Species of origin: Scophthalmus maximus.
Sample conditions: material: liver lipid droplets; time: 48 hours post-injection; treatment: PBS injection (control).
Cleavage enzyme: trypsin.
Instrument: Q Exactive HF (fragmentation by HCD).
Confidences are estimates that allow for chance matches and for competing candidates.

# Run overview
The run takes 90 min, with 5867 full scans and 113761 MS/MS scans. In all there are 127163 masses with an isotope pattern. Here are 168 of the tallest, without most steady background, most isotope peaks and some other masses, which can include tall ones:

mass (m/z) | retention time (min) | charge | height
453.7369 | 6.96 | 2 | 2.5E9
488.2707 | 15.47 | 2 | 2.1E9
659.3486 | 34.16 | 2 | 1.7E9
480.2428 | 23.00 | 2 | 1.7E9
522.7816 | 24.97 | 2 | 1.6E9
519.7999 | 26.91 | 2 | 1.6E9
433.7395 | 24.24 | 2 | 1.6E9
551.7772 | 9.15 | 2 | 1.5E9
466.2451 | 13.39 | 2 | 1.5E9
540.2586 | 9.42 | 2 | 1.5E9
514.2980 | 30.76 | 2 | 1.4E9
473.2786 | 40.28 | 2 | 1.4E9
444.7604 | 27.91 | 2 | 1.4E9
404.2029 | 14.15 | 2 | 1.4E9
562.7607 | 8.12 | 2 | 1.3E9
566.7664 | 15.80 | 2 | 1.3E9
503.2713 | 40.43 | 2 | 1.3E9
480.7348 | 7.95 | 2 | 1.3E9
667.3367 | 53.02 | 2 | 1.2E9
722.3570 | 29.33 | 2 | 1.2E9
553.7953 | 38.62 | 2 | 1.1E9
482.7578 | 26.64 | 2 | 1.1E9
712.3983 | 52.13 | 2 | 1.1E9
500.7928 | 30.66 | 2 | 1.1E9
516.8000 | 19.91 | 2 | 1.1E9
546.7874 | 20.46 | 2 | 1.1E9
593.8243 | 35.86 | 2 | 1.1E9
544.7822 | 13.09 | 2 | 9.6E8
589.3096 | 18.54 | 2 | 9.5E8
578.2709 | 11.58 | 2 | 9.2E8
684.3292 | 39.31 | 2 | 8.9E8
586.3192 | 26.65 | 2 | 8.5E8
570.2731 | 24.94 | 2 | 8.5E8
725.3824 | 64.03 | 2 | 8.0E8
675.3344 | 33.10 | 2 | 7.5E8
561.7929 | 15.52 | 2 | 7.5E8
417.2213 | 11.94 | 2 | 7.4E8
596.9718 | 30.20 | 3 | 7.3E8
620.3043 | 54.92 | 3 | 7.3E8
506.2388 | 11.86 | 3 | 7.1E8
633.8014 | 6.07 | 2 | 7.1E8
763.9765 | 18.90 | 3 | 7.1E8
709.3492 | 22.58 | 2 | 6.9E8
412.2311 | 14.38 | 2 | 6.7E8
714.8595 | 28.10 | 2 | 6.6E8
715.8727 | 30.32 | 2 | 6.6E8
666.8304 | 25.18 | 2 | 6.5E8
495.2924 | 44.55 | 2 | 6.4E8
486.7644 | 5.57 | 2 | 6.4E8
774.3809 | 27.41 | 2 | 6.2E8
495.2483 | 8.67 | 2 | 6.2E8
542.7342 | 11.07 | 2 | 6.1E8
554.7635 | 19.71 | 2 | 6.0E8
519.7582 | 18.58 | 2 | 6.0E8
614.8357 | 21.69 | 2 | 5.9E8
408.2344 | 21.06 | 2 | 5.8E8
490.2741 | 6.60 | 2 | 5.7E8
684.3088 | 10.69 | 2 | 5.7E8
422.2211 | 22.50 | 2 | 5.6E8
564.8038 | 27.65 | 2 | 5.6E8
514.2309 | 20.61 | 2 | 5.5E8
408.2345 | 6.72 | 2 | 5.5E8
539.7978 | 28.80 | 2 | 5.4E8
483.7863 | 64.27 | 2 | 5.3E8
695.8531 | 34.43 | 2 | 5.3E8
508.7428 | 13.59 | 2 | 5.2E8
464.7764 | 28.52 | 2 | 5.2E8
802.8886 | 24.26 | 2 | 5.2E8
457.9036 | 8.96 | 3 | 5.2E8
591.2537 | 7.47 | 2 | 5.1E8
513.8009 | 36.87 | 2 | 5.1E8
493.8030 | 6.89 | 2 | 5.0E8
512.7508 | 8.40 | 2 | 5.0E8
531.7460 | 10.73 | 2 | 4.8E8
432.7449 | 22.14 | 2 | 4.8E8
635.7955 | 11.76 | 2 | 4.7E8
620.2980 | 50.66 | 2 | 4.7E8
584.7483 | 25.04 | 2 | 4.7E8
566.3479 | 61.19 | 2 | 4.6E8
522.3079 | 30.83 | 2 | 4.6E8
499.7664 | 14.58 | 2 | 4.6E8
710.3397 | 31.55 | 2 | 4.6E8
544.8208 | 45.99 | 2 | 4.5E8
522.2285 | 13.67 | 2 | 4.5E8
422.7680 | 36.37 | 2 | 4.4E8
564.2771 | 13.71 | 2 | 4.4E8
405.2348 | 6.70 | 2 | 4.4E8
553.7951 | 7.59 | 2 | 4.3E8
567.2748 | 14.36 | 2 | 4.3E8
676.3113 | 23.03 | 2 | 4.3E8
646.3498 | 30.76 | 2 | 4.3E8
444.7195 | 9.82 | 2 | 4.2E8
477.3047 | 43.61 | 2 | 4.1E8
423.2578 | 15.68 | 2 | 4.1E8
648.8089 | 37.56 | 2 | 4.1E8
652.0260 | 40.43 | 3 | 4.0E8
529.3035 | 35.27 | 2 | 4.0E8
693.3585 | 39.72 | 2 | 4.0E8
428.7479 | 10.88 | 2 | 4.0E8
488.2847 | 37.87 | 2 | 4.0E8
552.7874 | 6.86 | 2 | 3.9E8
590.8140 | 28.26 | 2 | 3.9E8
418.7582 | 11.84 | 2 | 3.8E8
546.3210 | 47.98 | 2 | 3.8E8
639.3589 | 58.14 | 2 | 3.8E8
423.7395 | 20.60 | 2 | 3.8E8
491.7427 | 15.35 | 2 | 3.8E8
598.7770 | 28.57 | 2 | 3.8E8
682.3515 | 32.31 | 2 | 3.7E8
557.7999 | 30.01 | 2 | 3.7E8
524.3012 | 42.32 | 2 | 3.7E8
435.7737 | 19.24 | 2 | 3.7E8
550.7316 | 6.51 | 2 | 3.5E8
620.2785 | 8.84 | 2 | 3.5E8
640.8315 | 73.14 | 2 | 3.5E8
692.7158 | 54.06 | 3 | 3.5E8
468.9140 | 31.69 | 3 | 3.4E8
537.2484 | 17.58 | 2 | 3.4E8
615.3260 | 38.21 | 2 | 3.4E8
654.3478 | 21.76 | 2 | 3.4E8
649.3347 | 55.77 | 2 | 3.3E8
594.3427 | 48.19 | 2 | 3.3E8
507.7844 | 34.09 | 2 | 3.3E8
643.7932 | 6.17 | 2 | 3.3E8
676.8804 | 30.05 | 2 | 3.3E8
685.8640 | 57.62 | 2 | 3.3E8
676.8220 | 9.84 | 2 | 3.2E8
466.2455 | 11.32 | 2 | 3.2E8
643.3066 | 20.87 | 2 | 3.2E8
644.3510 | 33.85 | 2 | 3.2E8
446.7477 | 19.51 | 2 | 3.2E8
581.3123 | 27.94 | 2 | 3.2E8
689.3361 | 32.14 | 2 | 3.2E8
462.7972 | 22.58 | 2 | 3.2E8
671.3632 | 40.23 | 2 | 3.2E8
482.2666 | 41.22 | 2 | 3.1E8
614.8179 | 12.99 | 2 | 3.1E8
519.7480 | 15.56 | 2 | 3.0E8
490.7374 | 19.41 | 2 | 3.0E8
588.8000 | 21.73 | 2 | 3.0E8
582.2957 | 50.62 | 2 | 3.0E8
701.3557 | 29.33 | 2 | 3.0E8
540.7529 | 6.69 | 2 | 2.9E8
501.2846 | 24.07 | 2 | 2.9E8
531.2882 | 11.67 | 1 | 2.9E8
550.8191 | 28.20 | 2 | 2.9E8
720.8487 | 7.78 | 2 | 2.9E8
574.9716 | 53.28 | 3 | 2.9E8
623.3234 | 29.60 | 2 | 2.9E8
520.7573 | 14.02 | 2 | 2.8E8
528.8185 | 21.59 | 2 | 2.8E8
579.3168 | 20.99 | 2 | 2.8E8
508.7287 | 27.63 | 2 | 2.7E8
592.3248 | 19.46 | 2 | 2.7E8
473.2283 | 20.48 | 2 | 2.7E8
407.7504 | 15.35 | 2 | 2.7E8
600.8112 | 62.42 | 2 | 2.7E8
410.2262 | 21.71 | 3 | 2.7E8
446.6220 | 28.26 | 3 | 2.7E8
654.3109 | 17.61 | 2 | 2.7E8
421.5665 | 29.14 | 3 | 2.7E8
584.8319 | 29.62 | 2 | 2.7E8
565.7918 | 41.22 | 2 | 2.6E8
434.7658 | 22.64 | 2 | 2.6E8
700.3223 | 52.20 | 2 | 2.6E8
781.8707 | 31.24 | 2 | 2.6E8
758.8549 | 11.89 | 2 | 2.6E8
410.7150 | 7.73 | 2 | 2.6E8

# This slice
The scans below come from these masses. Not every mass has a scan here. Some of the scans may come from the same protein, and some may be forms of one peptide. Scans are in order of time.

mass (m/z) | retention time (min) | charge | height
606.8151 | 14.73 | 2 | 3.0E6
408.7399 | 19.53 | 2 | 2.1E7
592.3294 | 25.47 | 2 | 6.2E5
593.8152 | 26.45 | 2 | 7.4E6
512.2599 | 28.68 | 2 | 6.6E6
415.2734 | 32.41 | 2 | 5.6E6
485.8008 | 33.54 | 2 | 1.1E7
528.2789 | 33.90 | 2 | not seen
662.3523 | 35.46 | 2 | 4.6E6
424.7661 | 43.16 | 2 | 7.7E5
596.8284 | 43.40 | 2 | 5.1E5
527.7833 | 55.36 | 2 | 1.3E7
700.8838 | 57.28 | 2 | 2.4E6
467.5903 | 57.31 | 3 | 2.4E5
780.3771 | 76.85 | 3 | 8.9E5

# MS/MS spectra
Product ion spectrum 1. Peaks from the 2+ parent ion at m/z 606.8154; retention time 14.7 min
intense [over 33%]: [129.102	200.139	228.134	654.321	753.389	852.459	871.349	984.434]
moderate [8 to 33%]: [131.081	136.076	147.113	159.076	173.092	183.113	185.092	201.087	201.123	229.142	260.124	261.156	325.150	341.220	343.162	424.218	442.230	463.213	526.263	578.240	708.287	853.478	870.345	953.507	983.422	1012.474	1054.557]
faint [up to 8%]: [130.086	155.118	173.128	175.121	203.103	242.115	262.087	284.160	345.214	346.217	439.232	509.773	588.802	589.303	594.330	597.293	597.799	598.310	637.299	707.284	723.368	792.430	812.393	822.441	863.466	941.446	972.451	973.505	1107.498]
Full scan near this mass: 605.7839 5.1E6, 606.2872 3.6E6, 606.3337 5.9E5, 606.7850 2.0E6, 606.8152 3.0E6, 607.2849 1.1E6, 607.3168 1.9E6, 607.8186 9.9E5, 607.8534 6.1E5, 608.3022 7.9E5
Proposed peptide: SATTVVQSYTR, probability 99%
From: Unconventional myosin-Ib (F2P81_021092, A0A6A4S2A2)
Fragment ions: 131.081 (a2); 136.076 (immonium Y); 159.076 (b2); 173.092 (internal-AT); 173.128 (internal-TV-CO); 175.121 (y1); 183.113 (internal-TV-H2O); 185.092 (internal-TT-H2O); 200.139 (internal-VQ-CO); 201.123 (internal-TV); 203.103 (internal-TT); 228.134 (internal-VQ); 242.115 (b3-H2O); 260.124 (b3); 343.162 (b4-H2O); 439.232 (y3); 442.230 (b5-H2O); 526.263 (y4); 598.310 (prec-NH3++); 637.299 (y5-NH3); 654.321 (y5); 753.389 (y6); 852.459 (y7); 953.507 (y8); 1054.557 (y9)

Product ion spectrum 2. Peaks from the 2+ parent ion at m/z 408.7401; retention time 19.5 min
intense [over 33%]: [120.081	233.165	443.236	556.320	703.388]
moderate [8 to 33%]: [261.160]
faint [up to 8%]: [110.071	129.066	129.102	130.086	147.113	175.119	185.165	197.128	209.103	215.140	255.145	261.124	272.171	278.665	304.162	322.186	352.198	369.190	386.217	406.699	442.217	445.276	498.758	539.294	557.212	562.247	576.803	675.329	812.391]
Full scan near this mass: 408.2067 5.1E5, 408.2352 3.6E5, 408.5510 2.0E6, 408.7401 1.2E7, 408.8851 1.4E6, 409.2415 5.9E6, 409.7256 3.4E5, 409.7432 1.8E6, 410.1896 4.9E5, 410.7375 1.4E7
Proposed peptide: IFIGNPR, probability 98%
From: Unconventional myosin-Ib (F2P81_021092, A0A6A4S2A2)
Fragment ions: 120.081 (immonium F); 175.119 (y1); 233.165 (a2); 255.145 (y2-NH3); 261.160 (b2); 272.171 (y2); 278.665 (y5++); 352.198 (y6++); 369.190 (y3-NH3); 386.217 (y3); 443.236 (y4); 539.294 (y5-NH3); 556.320 (y5); 703.388 (y6)

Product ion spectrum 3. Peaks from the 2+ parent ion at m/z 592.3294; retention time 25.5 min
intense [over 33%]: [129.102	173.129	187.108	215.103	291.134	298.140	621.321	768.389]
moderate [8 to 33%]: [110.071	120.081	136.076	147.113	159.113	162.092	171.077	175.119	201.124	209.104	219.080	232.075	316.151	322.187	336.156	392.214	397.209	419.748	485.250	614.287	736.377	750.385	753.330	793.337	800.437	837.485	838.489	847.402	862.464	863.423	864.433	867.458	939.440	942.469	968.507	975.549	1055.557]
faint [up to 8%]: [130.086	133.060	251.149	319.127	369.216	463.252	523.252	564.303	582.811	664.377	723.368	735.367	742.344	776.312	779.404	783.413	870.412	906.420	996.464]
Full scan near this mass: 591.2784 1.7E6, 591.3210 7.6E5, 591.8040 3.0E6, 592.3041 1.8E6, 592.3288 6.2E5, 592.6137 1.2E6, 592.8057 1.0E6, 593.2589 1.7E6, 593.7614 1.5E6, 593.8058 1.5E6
Proposed peptide: KIYDFTIQR, probability 90%
From: Unconventional myosin-Ib (F2P81_021092, A0A6A4S2A2)
Fragment ions: 120.081 (immonium F); 136.076 (immonium Y); 175.119 (y1); 664.377 (y5); 750.385 (b6-H2O); 768.389 (b6); 779.404 (y6); 942.469 (y7); 1055.557 (y8)
Looks chimeric with: HLYAEQQLQEMEEK, 3+, precursor 592.61. Ions: 147.113 (y1); 251.149 (b2); 485.250 (b4); 793.337 (y6); 870.412 (b7); 906.420 (y7)

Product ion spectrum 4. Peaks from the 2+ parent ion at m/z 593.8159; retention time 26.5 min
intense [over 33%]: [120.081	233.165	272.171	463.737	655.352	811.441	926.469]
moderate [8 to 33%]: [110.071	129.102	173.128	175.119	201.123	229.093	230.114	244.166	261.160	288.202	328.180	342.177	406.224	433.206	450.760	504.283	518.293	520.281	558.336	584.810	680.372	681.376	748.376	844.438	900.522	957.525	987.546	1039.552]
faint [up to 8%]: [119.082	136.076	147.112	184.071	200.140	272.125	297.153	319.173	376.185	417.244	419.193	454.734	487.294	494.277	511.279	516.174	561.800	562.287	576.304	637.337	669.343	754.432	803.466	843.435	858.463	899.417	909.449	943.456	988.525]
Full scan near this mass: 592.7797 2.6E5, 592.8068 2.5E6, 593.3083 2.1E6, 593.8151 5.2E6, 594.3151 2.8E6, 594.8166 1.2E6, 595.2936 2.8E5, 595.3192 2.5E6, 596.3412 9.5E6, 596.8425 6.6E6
Proposed peptide: FLDGVHTELR, probability 99%
From: Unconventional myosin-Ib (F2P81_021092, A0A6A4S2A2)
Fragment ions: 110.071 (immonium H); 120.081 (immonium F); 175.119 (y1); 233.165 (a2); 261.160 (b2); 272.125 (internal-DGV); 288.202 (y2); 319.173 (y5-H2O++); 328.180 (y5++); 376.185 (b3); 406.224 (y7++); 417.244 (y3); 433.206 (b4); 454.734 (y8-H2O++); 463.737 (y8++); 511.279 (y9-H2O++); 518.293 (y4); 520.281 (y9++); 584.810 (prec-H2O++); 637.337 (y5-H2O); 655.352 (y5); 811.441 (y7); 899.417 (b8); 909.449 (y8-NH3); 926.469 (y8); 1039.552 (y9)

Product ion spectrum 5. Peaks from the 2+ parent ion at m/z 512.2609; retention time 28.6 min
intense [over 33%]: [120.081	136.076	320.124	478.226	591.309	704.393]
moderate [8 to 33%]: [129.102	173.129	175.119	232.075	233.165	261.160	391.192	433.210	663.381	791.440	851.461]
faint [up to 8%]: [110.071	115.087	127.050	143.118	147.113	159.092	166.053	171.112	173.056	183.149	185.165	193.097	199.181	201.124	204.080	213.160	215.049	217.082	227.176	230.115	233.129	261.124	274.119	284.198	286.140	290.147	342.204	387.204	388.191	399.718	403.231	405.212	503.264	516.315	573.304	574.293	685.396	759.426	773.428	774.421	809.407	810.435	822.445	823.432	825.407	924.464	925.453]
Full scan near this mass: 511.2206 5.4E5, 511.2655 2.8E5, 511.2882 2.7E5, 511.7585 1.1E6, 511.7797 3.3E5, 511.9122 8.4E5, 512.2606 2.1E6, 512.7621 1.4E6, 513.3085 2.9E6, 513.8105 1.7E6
Proposed peptide: GDFLLSSER, probability 99%
From: Unconventional myosin-Ib (F2P81_021092, A0A6A4S2A2)
Fragment ions: 120.081 (immonium F); 173.056 (b2); 173.129 (internal-LS-CO); 175.119 (y1); 199.181 (internal-LL-CO); 201.124 (internal-LS); 217.082 (internal-SE); 227.176 (internal-LL); 233.165 (internal-FL-CO); 261.160 (internal-FL); 320.124 (b3); 391.192 (y3); 405.212 (a4); 433.210 (b4); 478.226 (y4); 573.304 (y5-H2O); 591.309 (y5); 704.393 (y6); 851.461 (y7)

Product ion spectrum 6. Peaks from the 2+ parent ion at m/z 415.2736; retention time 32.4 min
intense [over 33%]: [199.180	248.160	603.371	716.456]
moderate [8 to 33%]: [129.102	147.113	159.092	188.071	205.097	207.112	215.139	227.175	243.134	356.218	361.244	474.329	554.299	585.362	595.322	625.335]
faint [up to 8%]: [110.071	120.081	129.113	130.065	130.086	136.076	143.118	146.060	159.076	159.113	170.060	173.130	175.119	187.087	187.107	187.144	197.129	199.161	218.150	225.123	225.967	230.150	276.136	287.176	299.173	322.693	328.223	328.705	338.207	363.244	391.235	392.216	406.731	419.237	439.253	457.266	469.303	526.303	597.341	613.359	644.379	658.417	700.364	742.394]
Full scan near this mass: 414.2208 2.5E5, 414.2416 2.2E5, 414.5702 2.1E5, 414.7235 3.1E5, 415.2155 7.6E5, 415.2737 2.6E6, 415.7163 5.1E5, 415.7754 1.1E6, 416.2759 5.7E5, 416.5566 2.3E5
Proposed peptide: LIEIITK, probability 99%
From: Unconventional myosin-Ib (F2P81_021092, A0A6A4S2A2)
Fragment ions: 129.102 (y1-H2O); 130.086 (y1-NH3); 147.113 (y1); 187.144 (internal-IT-CO); 197.129 (internal-IT-H2O); 199.180 (a2); 215.139 (internal-IT); 225.123 (internal-IE-H2O); 227.175 (b2); 230.150 (y2-H2O); 243.134 (internal-IE); 248.160 (y2); 328.223 (a3); 338.207 (b3-H2O); 356.218 (b3); 361.244 (y3); 457.266 (internal-EIIT); 469.303 (b4); 474.329 (y4); 585.362 (y5-H2O); 603.371 (y5); 716.456 (y6)

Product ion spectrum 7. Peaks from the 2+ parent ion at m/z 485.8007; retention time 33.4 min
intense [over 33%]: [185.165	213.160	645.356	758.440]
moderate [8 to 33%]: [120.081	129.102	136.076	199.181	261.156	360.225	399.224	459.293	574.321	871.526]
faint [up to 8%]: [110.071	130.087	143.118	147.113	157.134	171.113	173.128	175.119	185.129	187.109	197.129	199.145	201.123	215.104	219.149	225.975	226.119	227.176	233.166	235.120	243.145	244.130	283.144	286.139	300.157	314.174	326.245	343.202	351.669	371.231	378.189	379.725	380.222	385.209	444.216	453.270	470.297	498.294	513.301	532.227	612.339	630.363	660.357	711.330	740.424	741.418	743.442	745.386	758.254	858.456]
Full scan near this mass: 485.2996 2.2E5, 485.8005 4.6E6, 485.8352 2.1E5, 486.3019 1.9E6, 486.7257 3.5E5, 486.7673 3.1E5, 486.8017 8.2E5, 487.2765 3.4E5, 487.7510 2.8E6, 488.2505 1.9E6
Proposed peptide: VLLADVVNK, probability 99%
From: Unconventional myosin-Ib (F2P81_021092, A0A6A4S2A2)
Fragment ions: 129.102 (y1-H2O); 130.087 (y1-NH3); 147.113 (y1); 157.134 (internal-LA-CO); 185.129 (internal-LA); 185.165 (a2); 187.109 (internal-DV-CO); 199.145 (internal-VV); 199.181 (internal-LL-CO); 213.160 (b2); 215.104 (internal-DV); 227.176 (internal-LL); 243.145 (y2-H2O); 244.130 (y2-NH3); 261.156 (y2); 286.139 (internal-ADV); 300.157 (internal-LAD); 314.174 (y6-H2O++); 326.245 (b3); 360.225 (y3); 379.725 (y7++); 385.209 (internal-ADVV); 399.224 (internal-LADV); 459.293 (y4); 574.321 (y5); 645.356 (y6); 740.424 (y7-H2O); 741.418 (y7-NH3); 758.440 (y7); 871.526 (y8)

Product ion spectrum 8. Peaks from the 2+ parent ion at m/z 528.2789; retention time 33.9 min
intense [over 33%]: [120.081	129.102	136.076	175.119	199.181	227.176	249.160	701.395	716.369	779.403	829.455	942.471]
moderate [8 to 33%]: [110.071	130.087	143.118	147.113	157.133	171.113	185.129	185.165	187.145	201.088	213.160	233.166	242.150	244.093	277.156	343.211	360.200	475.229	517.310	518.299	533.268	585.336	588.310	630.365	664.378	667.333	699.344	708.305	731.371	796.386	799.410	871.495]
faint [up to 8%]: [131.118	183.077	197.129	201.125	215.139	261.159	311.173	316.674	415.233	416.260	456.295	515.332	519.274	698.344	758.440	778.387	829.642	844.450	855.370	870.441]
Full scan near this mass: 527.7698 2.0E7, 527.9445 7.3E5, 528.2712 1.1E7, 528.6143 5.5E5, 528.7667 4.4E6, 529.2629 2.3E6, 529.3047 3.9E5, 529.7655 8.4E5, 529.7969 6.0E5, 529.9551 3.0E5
Relative to scan 3, the neutral mass is about 128.10 Da lighter. Shared peaks include scan 3's y1, y5, y6 and y7.
Proposed peptide: IYDFTIQR, probability 99%
From: Unconventional myosin-Ib (F2P81_021092, A0A6A4S2A2)
Fragment ions: 120.081 (immonium F); 136.076 (immonium Y); 175.119 (y1); 249.160 (a2); 277.156 (b2); 416.260 (y3); 517.310 (y4); 519.274 (prec-H2O++); 664.378 (y5); 779.403 (y6); 942.471 (y7)

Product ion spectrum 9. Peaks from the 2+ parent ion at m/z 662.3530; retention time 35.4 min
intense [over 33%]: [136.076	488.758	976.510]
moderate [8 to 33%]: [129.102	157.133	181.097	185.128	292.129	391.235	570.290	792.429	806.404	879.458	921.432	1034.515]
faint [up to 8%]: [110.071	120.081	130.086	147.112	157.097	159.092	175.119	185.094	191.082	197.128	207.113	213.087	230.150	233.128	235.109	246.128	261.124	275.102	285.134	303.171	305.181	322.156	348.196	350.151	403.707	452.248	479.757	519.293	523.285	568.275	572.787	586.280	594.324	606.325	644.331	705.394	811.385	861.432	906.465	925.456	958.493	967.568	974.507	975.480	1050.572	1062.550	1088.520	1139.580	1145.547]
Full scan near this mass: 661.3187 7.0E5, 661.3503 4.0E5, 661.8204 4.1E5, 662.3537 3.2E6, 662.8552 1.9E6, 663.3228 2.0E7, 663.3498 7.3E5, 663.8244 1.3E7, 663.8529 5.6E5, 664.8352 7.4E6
Proposed peptide: ALYPSSVSQPFK, probability 99%
From: Unconventional myosin-Ib (F2P81_021092, A0A6A4S2A2)
Fragment ions: 120.081 (immonium F); 129.102 (y1-H2O); 130.086 (y1-NH3); 136.076 (immonium Y); 147.112 (y1); 157.097 (internal-PS-CO); 157.133 (a2); 185.094 (internal-PS); 185.128 (b2); 233.128 (internal-YP-CO); 261.124 (internal-YP); 348.196 (b3); 391.235 (y3); 479.757 (y9-H2O++); 488.758 (y9++); 519.293 (y4); 570.290 (y10++); 586.280 (internal-PSSVSQ); 606.325 (y5); 705.394 (y6); 792.429 (y7); 879.458 (y8); 958.493 (y9-H2O); 976.510 (y9); 1139.580 (y10)
Looks chimeric with: YQIDPDAAFSAK, 2+, precursor 663.32. Ions: 292.129 (b2); 305.181 (y3); 452.248 (y4); 523.285 (y5); 594.324 (y6); 806.404 (y8); 921.432 (y9); 1034.515 (y10)

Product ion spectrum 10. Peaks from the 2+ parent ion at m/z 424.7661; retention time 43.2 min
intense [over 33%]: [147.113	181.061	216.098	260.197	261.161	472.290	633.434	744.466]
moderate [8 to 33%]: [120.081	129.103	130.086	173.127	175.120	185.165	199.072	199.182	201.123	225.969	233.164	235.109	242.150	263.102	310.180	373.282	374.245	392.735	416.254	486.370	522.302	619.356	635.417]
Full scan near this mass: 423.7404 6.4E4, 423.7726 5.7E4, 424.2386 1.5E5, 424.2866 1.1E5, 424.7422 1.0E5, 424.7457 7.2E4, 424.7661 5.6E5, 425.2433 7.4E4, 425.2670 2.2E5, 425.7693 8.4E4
Proposed peptide: SQFLLLK, probability 99%
From: Unconventional myosin-Ib (F2P81_021092, A0A6A4S2A2)
Fragment ions: 120.081 (immonium F); 129.103 (y1-H2O); 130.086 (y1-NH3); 147.113 (y1); 199.072 (b2-NH3); 216.098 (b2); 233.164 (internal-FL-CO); 260.197 (y2); 261.161 (internal-FL); 373.282 (y3); 374.245 (internal-FLL); 416.254 (prec-NH3++); 486.370 (y4); 633.434 (y5); 744.466 (y6-NH3)

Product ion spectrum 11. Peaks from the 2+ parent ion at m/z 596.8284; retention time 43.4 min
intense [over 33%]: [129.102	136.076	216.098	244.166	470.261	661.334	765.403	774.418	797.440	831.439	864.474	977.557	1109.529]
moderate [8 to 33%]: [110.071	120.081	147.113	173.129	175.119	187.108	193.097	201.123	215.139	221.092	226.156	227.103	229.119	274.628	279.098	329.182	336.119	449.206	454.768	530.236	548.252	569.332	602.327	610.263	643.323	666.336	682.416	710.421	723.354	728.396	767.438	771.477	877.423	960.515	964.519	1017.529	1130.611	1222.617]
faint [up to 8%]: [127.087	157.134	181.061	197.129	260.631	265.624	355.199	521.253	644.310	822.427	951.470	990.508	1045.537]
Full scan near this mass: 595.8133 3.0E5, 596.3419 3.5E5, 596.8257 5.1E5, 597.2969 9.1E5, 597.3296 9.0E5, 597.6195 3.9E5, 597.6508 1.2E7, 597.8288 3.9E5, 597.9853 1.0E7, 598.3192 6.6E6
Proposed peptide: SQIVVAAWYR, probability 80%
From: Unconventional myosin-Ib (F2P81_021092, A0A6A4S2A2), if the peptide is right
Fragment ions: 136.076 (immonium Y); 175.119 (y1); 216.098 (b2); 329.182 (b3); 666.336 (y5); 765.403 (y6); 864.474 (y7); 977.557 (y8)
Looks chimeric with: KGM[Oxidation]NTLIGYDLVPEPK, 3+, precursor 597.65. Ions: 147.113 (y1); 244.166 (y2); 470.261 (y4); 548.252 (b5); 569.332 (y5); 661.334 (b6); 682.416 (y6); 774.418 (b7); 797.440 (y7); 831.439 (b8); 1017.529 (y9); 1109.529 (b10); 1130.611 (y10); 1222.617 (b11)

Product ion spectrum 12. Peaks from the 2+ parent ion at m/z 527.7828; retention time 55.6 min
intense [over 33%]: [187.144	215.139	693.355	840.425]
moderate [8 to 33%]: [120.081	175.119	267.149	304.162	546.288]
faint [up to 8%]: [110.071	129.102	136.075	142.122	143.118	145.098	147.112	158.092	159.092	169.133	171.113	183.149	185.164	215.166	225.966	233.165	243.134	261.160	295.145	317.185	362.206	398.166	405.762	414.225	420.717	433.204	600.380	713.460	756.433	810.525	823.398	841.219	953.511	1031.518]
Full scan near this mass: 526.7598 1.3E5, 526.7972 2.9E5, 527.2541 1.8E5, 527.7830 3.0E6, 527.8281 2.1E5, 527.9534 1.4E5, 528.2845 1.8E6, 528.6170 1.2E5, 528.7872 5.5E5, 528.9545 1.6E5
Proposed peptide: TLFFLEER, probability 99%
From: Unconventional myosin-Ib (F2P81_021092, A0A6A4S2A2)
Fragment ions: 120.081 (immonium F); 158.092 (y1-NH3); 175.119 (y1); 187.144 (a2); 215.139 (b2); 233.165 (internal-LF-CO); 243.134 (internal-LE); 261.160 (internal-LF); 267.149 (internal-FF-CO); 295.145 (internal-FF); 304.162 (y2); 362.206 (b3); 420.717 (y6++); 433.204 (y3); 546.288 (y4); 693.355 (y5); 823.398 (y6-NH3); 840.425 (y6); 953.511 (y7)

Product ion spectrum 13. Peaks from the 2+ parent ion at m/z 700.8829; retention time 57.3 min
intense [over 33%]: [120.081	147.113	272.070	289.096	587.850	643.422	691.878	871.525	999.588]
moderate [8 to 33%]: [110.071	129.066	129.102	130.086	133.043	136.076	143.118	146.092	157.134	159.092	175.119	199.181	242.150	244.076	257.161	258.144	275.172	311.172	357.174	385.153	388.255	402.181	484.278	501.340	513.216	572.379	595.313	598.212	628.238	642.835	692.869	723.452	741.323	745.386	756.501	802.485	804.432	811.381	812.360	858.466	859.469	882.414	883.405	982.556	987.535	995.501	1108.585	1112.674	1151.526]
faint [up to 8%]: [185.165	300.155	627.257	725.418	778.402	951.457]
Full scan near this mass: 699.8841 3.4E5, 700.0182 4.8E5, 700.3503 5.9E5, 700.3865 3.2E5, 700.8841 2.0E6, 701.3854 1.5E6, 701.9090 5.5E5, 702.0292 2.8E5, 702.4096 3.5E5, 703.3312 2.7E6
Proposed peptide: QC[Carbamidomethyl]LQDLAALIQK, probability 99%
From: Unconventional myosin-Ib (F2P81_021092, A0A6A4S2A2)
Fragment ions: 129.102 (y1-H2O); 130.086 (y1-NH3); 133.043 (immonium C(cam)); 147.113 (y1); 242.150 (internal-LQ); 257.161 (y2-H2O); 258.144 (y2-NH3); 272.070 (b2-NH3); 275.172 (y2); 289.096 (b2); 300.155 (internal-DLA); 385.153 (b3-NH3); 388.255 (y3); 402.181 (b3); 501.340 (y4); 513.216 (b4-NH3); 572.379 (y5); 627.257 (b5-H2O); 628.238 (b5-NH3); 643.422 (y6); 691.878 (prec-H2O++); 741.323 (b6-NH3); 756.501 (y7); 811.381 (b7-H2O); 812.360 (b7-NH3); 871.525 (y8); 882.414 (b8-H2O); 883.405 (b8-NH3); 982.556 (y9-NH3); 995.501 (b9-H2O); 999.588 (y9); 1108.585 (b10-H2O); 1112.674 (y10)

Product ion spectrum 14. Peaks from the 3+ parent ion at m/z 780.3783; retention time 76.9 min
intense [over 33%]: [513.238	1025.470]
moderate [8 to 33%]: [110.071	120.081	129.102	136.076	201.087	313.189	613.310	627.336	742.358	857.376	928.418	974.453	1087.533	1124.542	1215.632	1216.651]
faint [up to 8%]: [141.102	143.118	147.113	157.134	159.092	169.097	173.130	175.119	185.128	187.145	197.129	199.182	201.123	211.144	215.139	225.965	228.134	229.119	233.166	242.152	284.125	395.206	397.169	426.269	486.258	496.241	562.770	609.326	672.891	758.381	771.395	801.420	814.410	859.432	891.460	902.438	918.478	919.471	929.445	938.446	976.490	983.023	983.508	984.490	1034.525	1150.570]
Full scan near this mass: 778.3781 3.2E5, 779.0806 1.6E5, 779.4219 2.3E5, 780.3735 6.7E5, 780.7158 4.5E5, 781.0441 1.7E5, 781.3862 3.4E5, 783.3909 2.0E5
Proposed peptide: EGVEVLMTDLQVPADEFAYGR, probability 99%
From: Unconventional myosin-Ib (F2P81_021092, A0A6A4S2A2)
Fragment ions: 120.081 (immonium F); 136.076 (immonium Y); 141.102 (internal-PA-CO); 169.097 (internal-PA); 175.119 (y1); 197.129 (internal-VP); 201.123 (internal-VE-CO); 228.134 (internal-QV); 229.119 (internal-VE); 242.152 (internal-LQ); 284.125 (internal-PAD); 395.206 (y3); 397.169 (b4-H2O); 496.241 (b5-H2O); 513.238 (y9++); 562.770 (y10++); 609.326 (b6-H2O); 613.310 (y5); 627.336 (b6); 742.358 (y6); 758.381 (b7); 857.376 (y7); 859.432 (b8); 928.418 (y8); 974.453 (b9); 1025.470 (y9); 1087.533 (b10); 1124.542 (y10)

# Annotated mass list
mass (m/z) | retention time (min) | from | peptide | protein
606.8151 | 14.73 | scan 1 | SATTVVQSYTR | Unconventional myosin-Ib (A0A6A4S2A2)
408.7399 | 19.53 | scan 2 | IFIGNPR | Unconventional myosin-Ib (A0A6A4S2A2)
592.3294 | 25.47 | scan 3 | KIYDFTIQR | Unconventional myosin-Ib (A0A6A4S2A2)
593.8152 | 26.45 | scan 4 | FLDGVHTELR | Unconventional myosin-Ib (A0A6A4S2A2)
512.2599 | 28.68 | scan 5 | GDFLLSSER | Unconventional myosin-Ib (A0A6A4S2A2)
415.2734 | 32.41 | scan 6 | LIEIITK | Unconventional myosin-Ib (A0A6A4S2A2)
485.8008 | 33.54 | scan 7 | VLLADVVNK | Unconventional myosin-Ib (A0A6A4S2A2)
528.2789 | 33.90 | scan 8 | IYDFTIQR | Unconventional myosin-Ib (A0A6A4S2A2)
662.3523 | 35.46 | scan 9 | ALYPSSVSQPFK | Unconventional myosin-Ib (A0A6A4S2A2)
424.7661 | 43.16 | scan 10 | SQFLLLK | Unconventional myosin-Ib (A0A6A4S2A2)
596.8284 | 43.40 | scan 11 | SQIVVAAWYR (uncertain) | Unconventional myosin-Ib (A0A6A4S2A2), if the peptide is right
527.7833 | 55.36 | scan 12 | TLFFLEER | Unconventional myosin-Ib (A0A6A4S2A2)
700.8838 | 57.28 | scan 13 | QC[Carbamidomethyl]LQDLAALIQK | Unconventional myosin-Ib (A0A6A4S2A2)
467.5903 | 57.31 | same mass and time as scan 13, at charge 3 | QC[Carbamidomethyl]LQDLAALIQK | Unconventional myosin-Ib (A0A6A4S2A2)
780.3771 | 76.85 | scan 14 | EGVEVLMTDLQVPADEFAYGR | Unconventional myosin-Ib (A0A6A4S2A2)

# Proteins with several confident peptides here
- Scans 1, 2, 3, 4, 5, 6, 7, 8, 9, 10, 12, 13 and 14: 13 peptides of Unconventional myosin-Ib (F2P81_021092, A0A6A4S2A2). These scans cover residues 680-700, 703-717, 720-731, 740-746, 770-780, 915-923, 953-962, 1000-1011, 1034-1042 and 1108-1123 of its 1187 residues. Scan 11 may belong here too.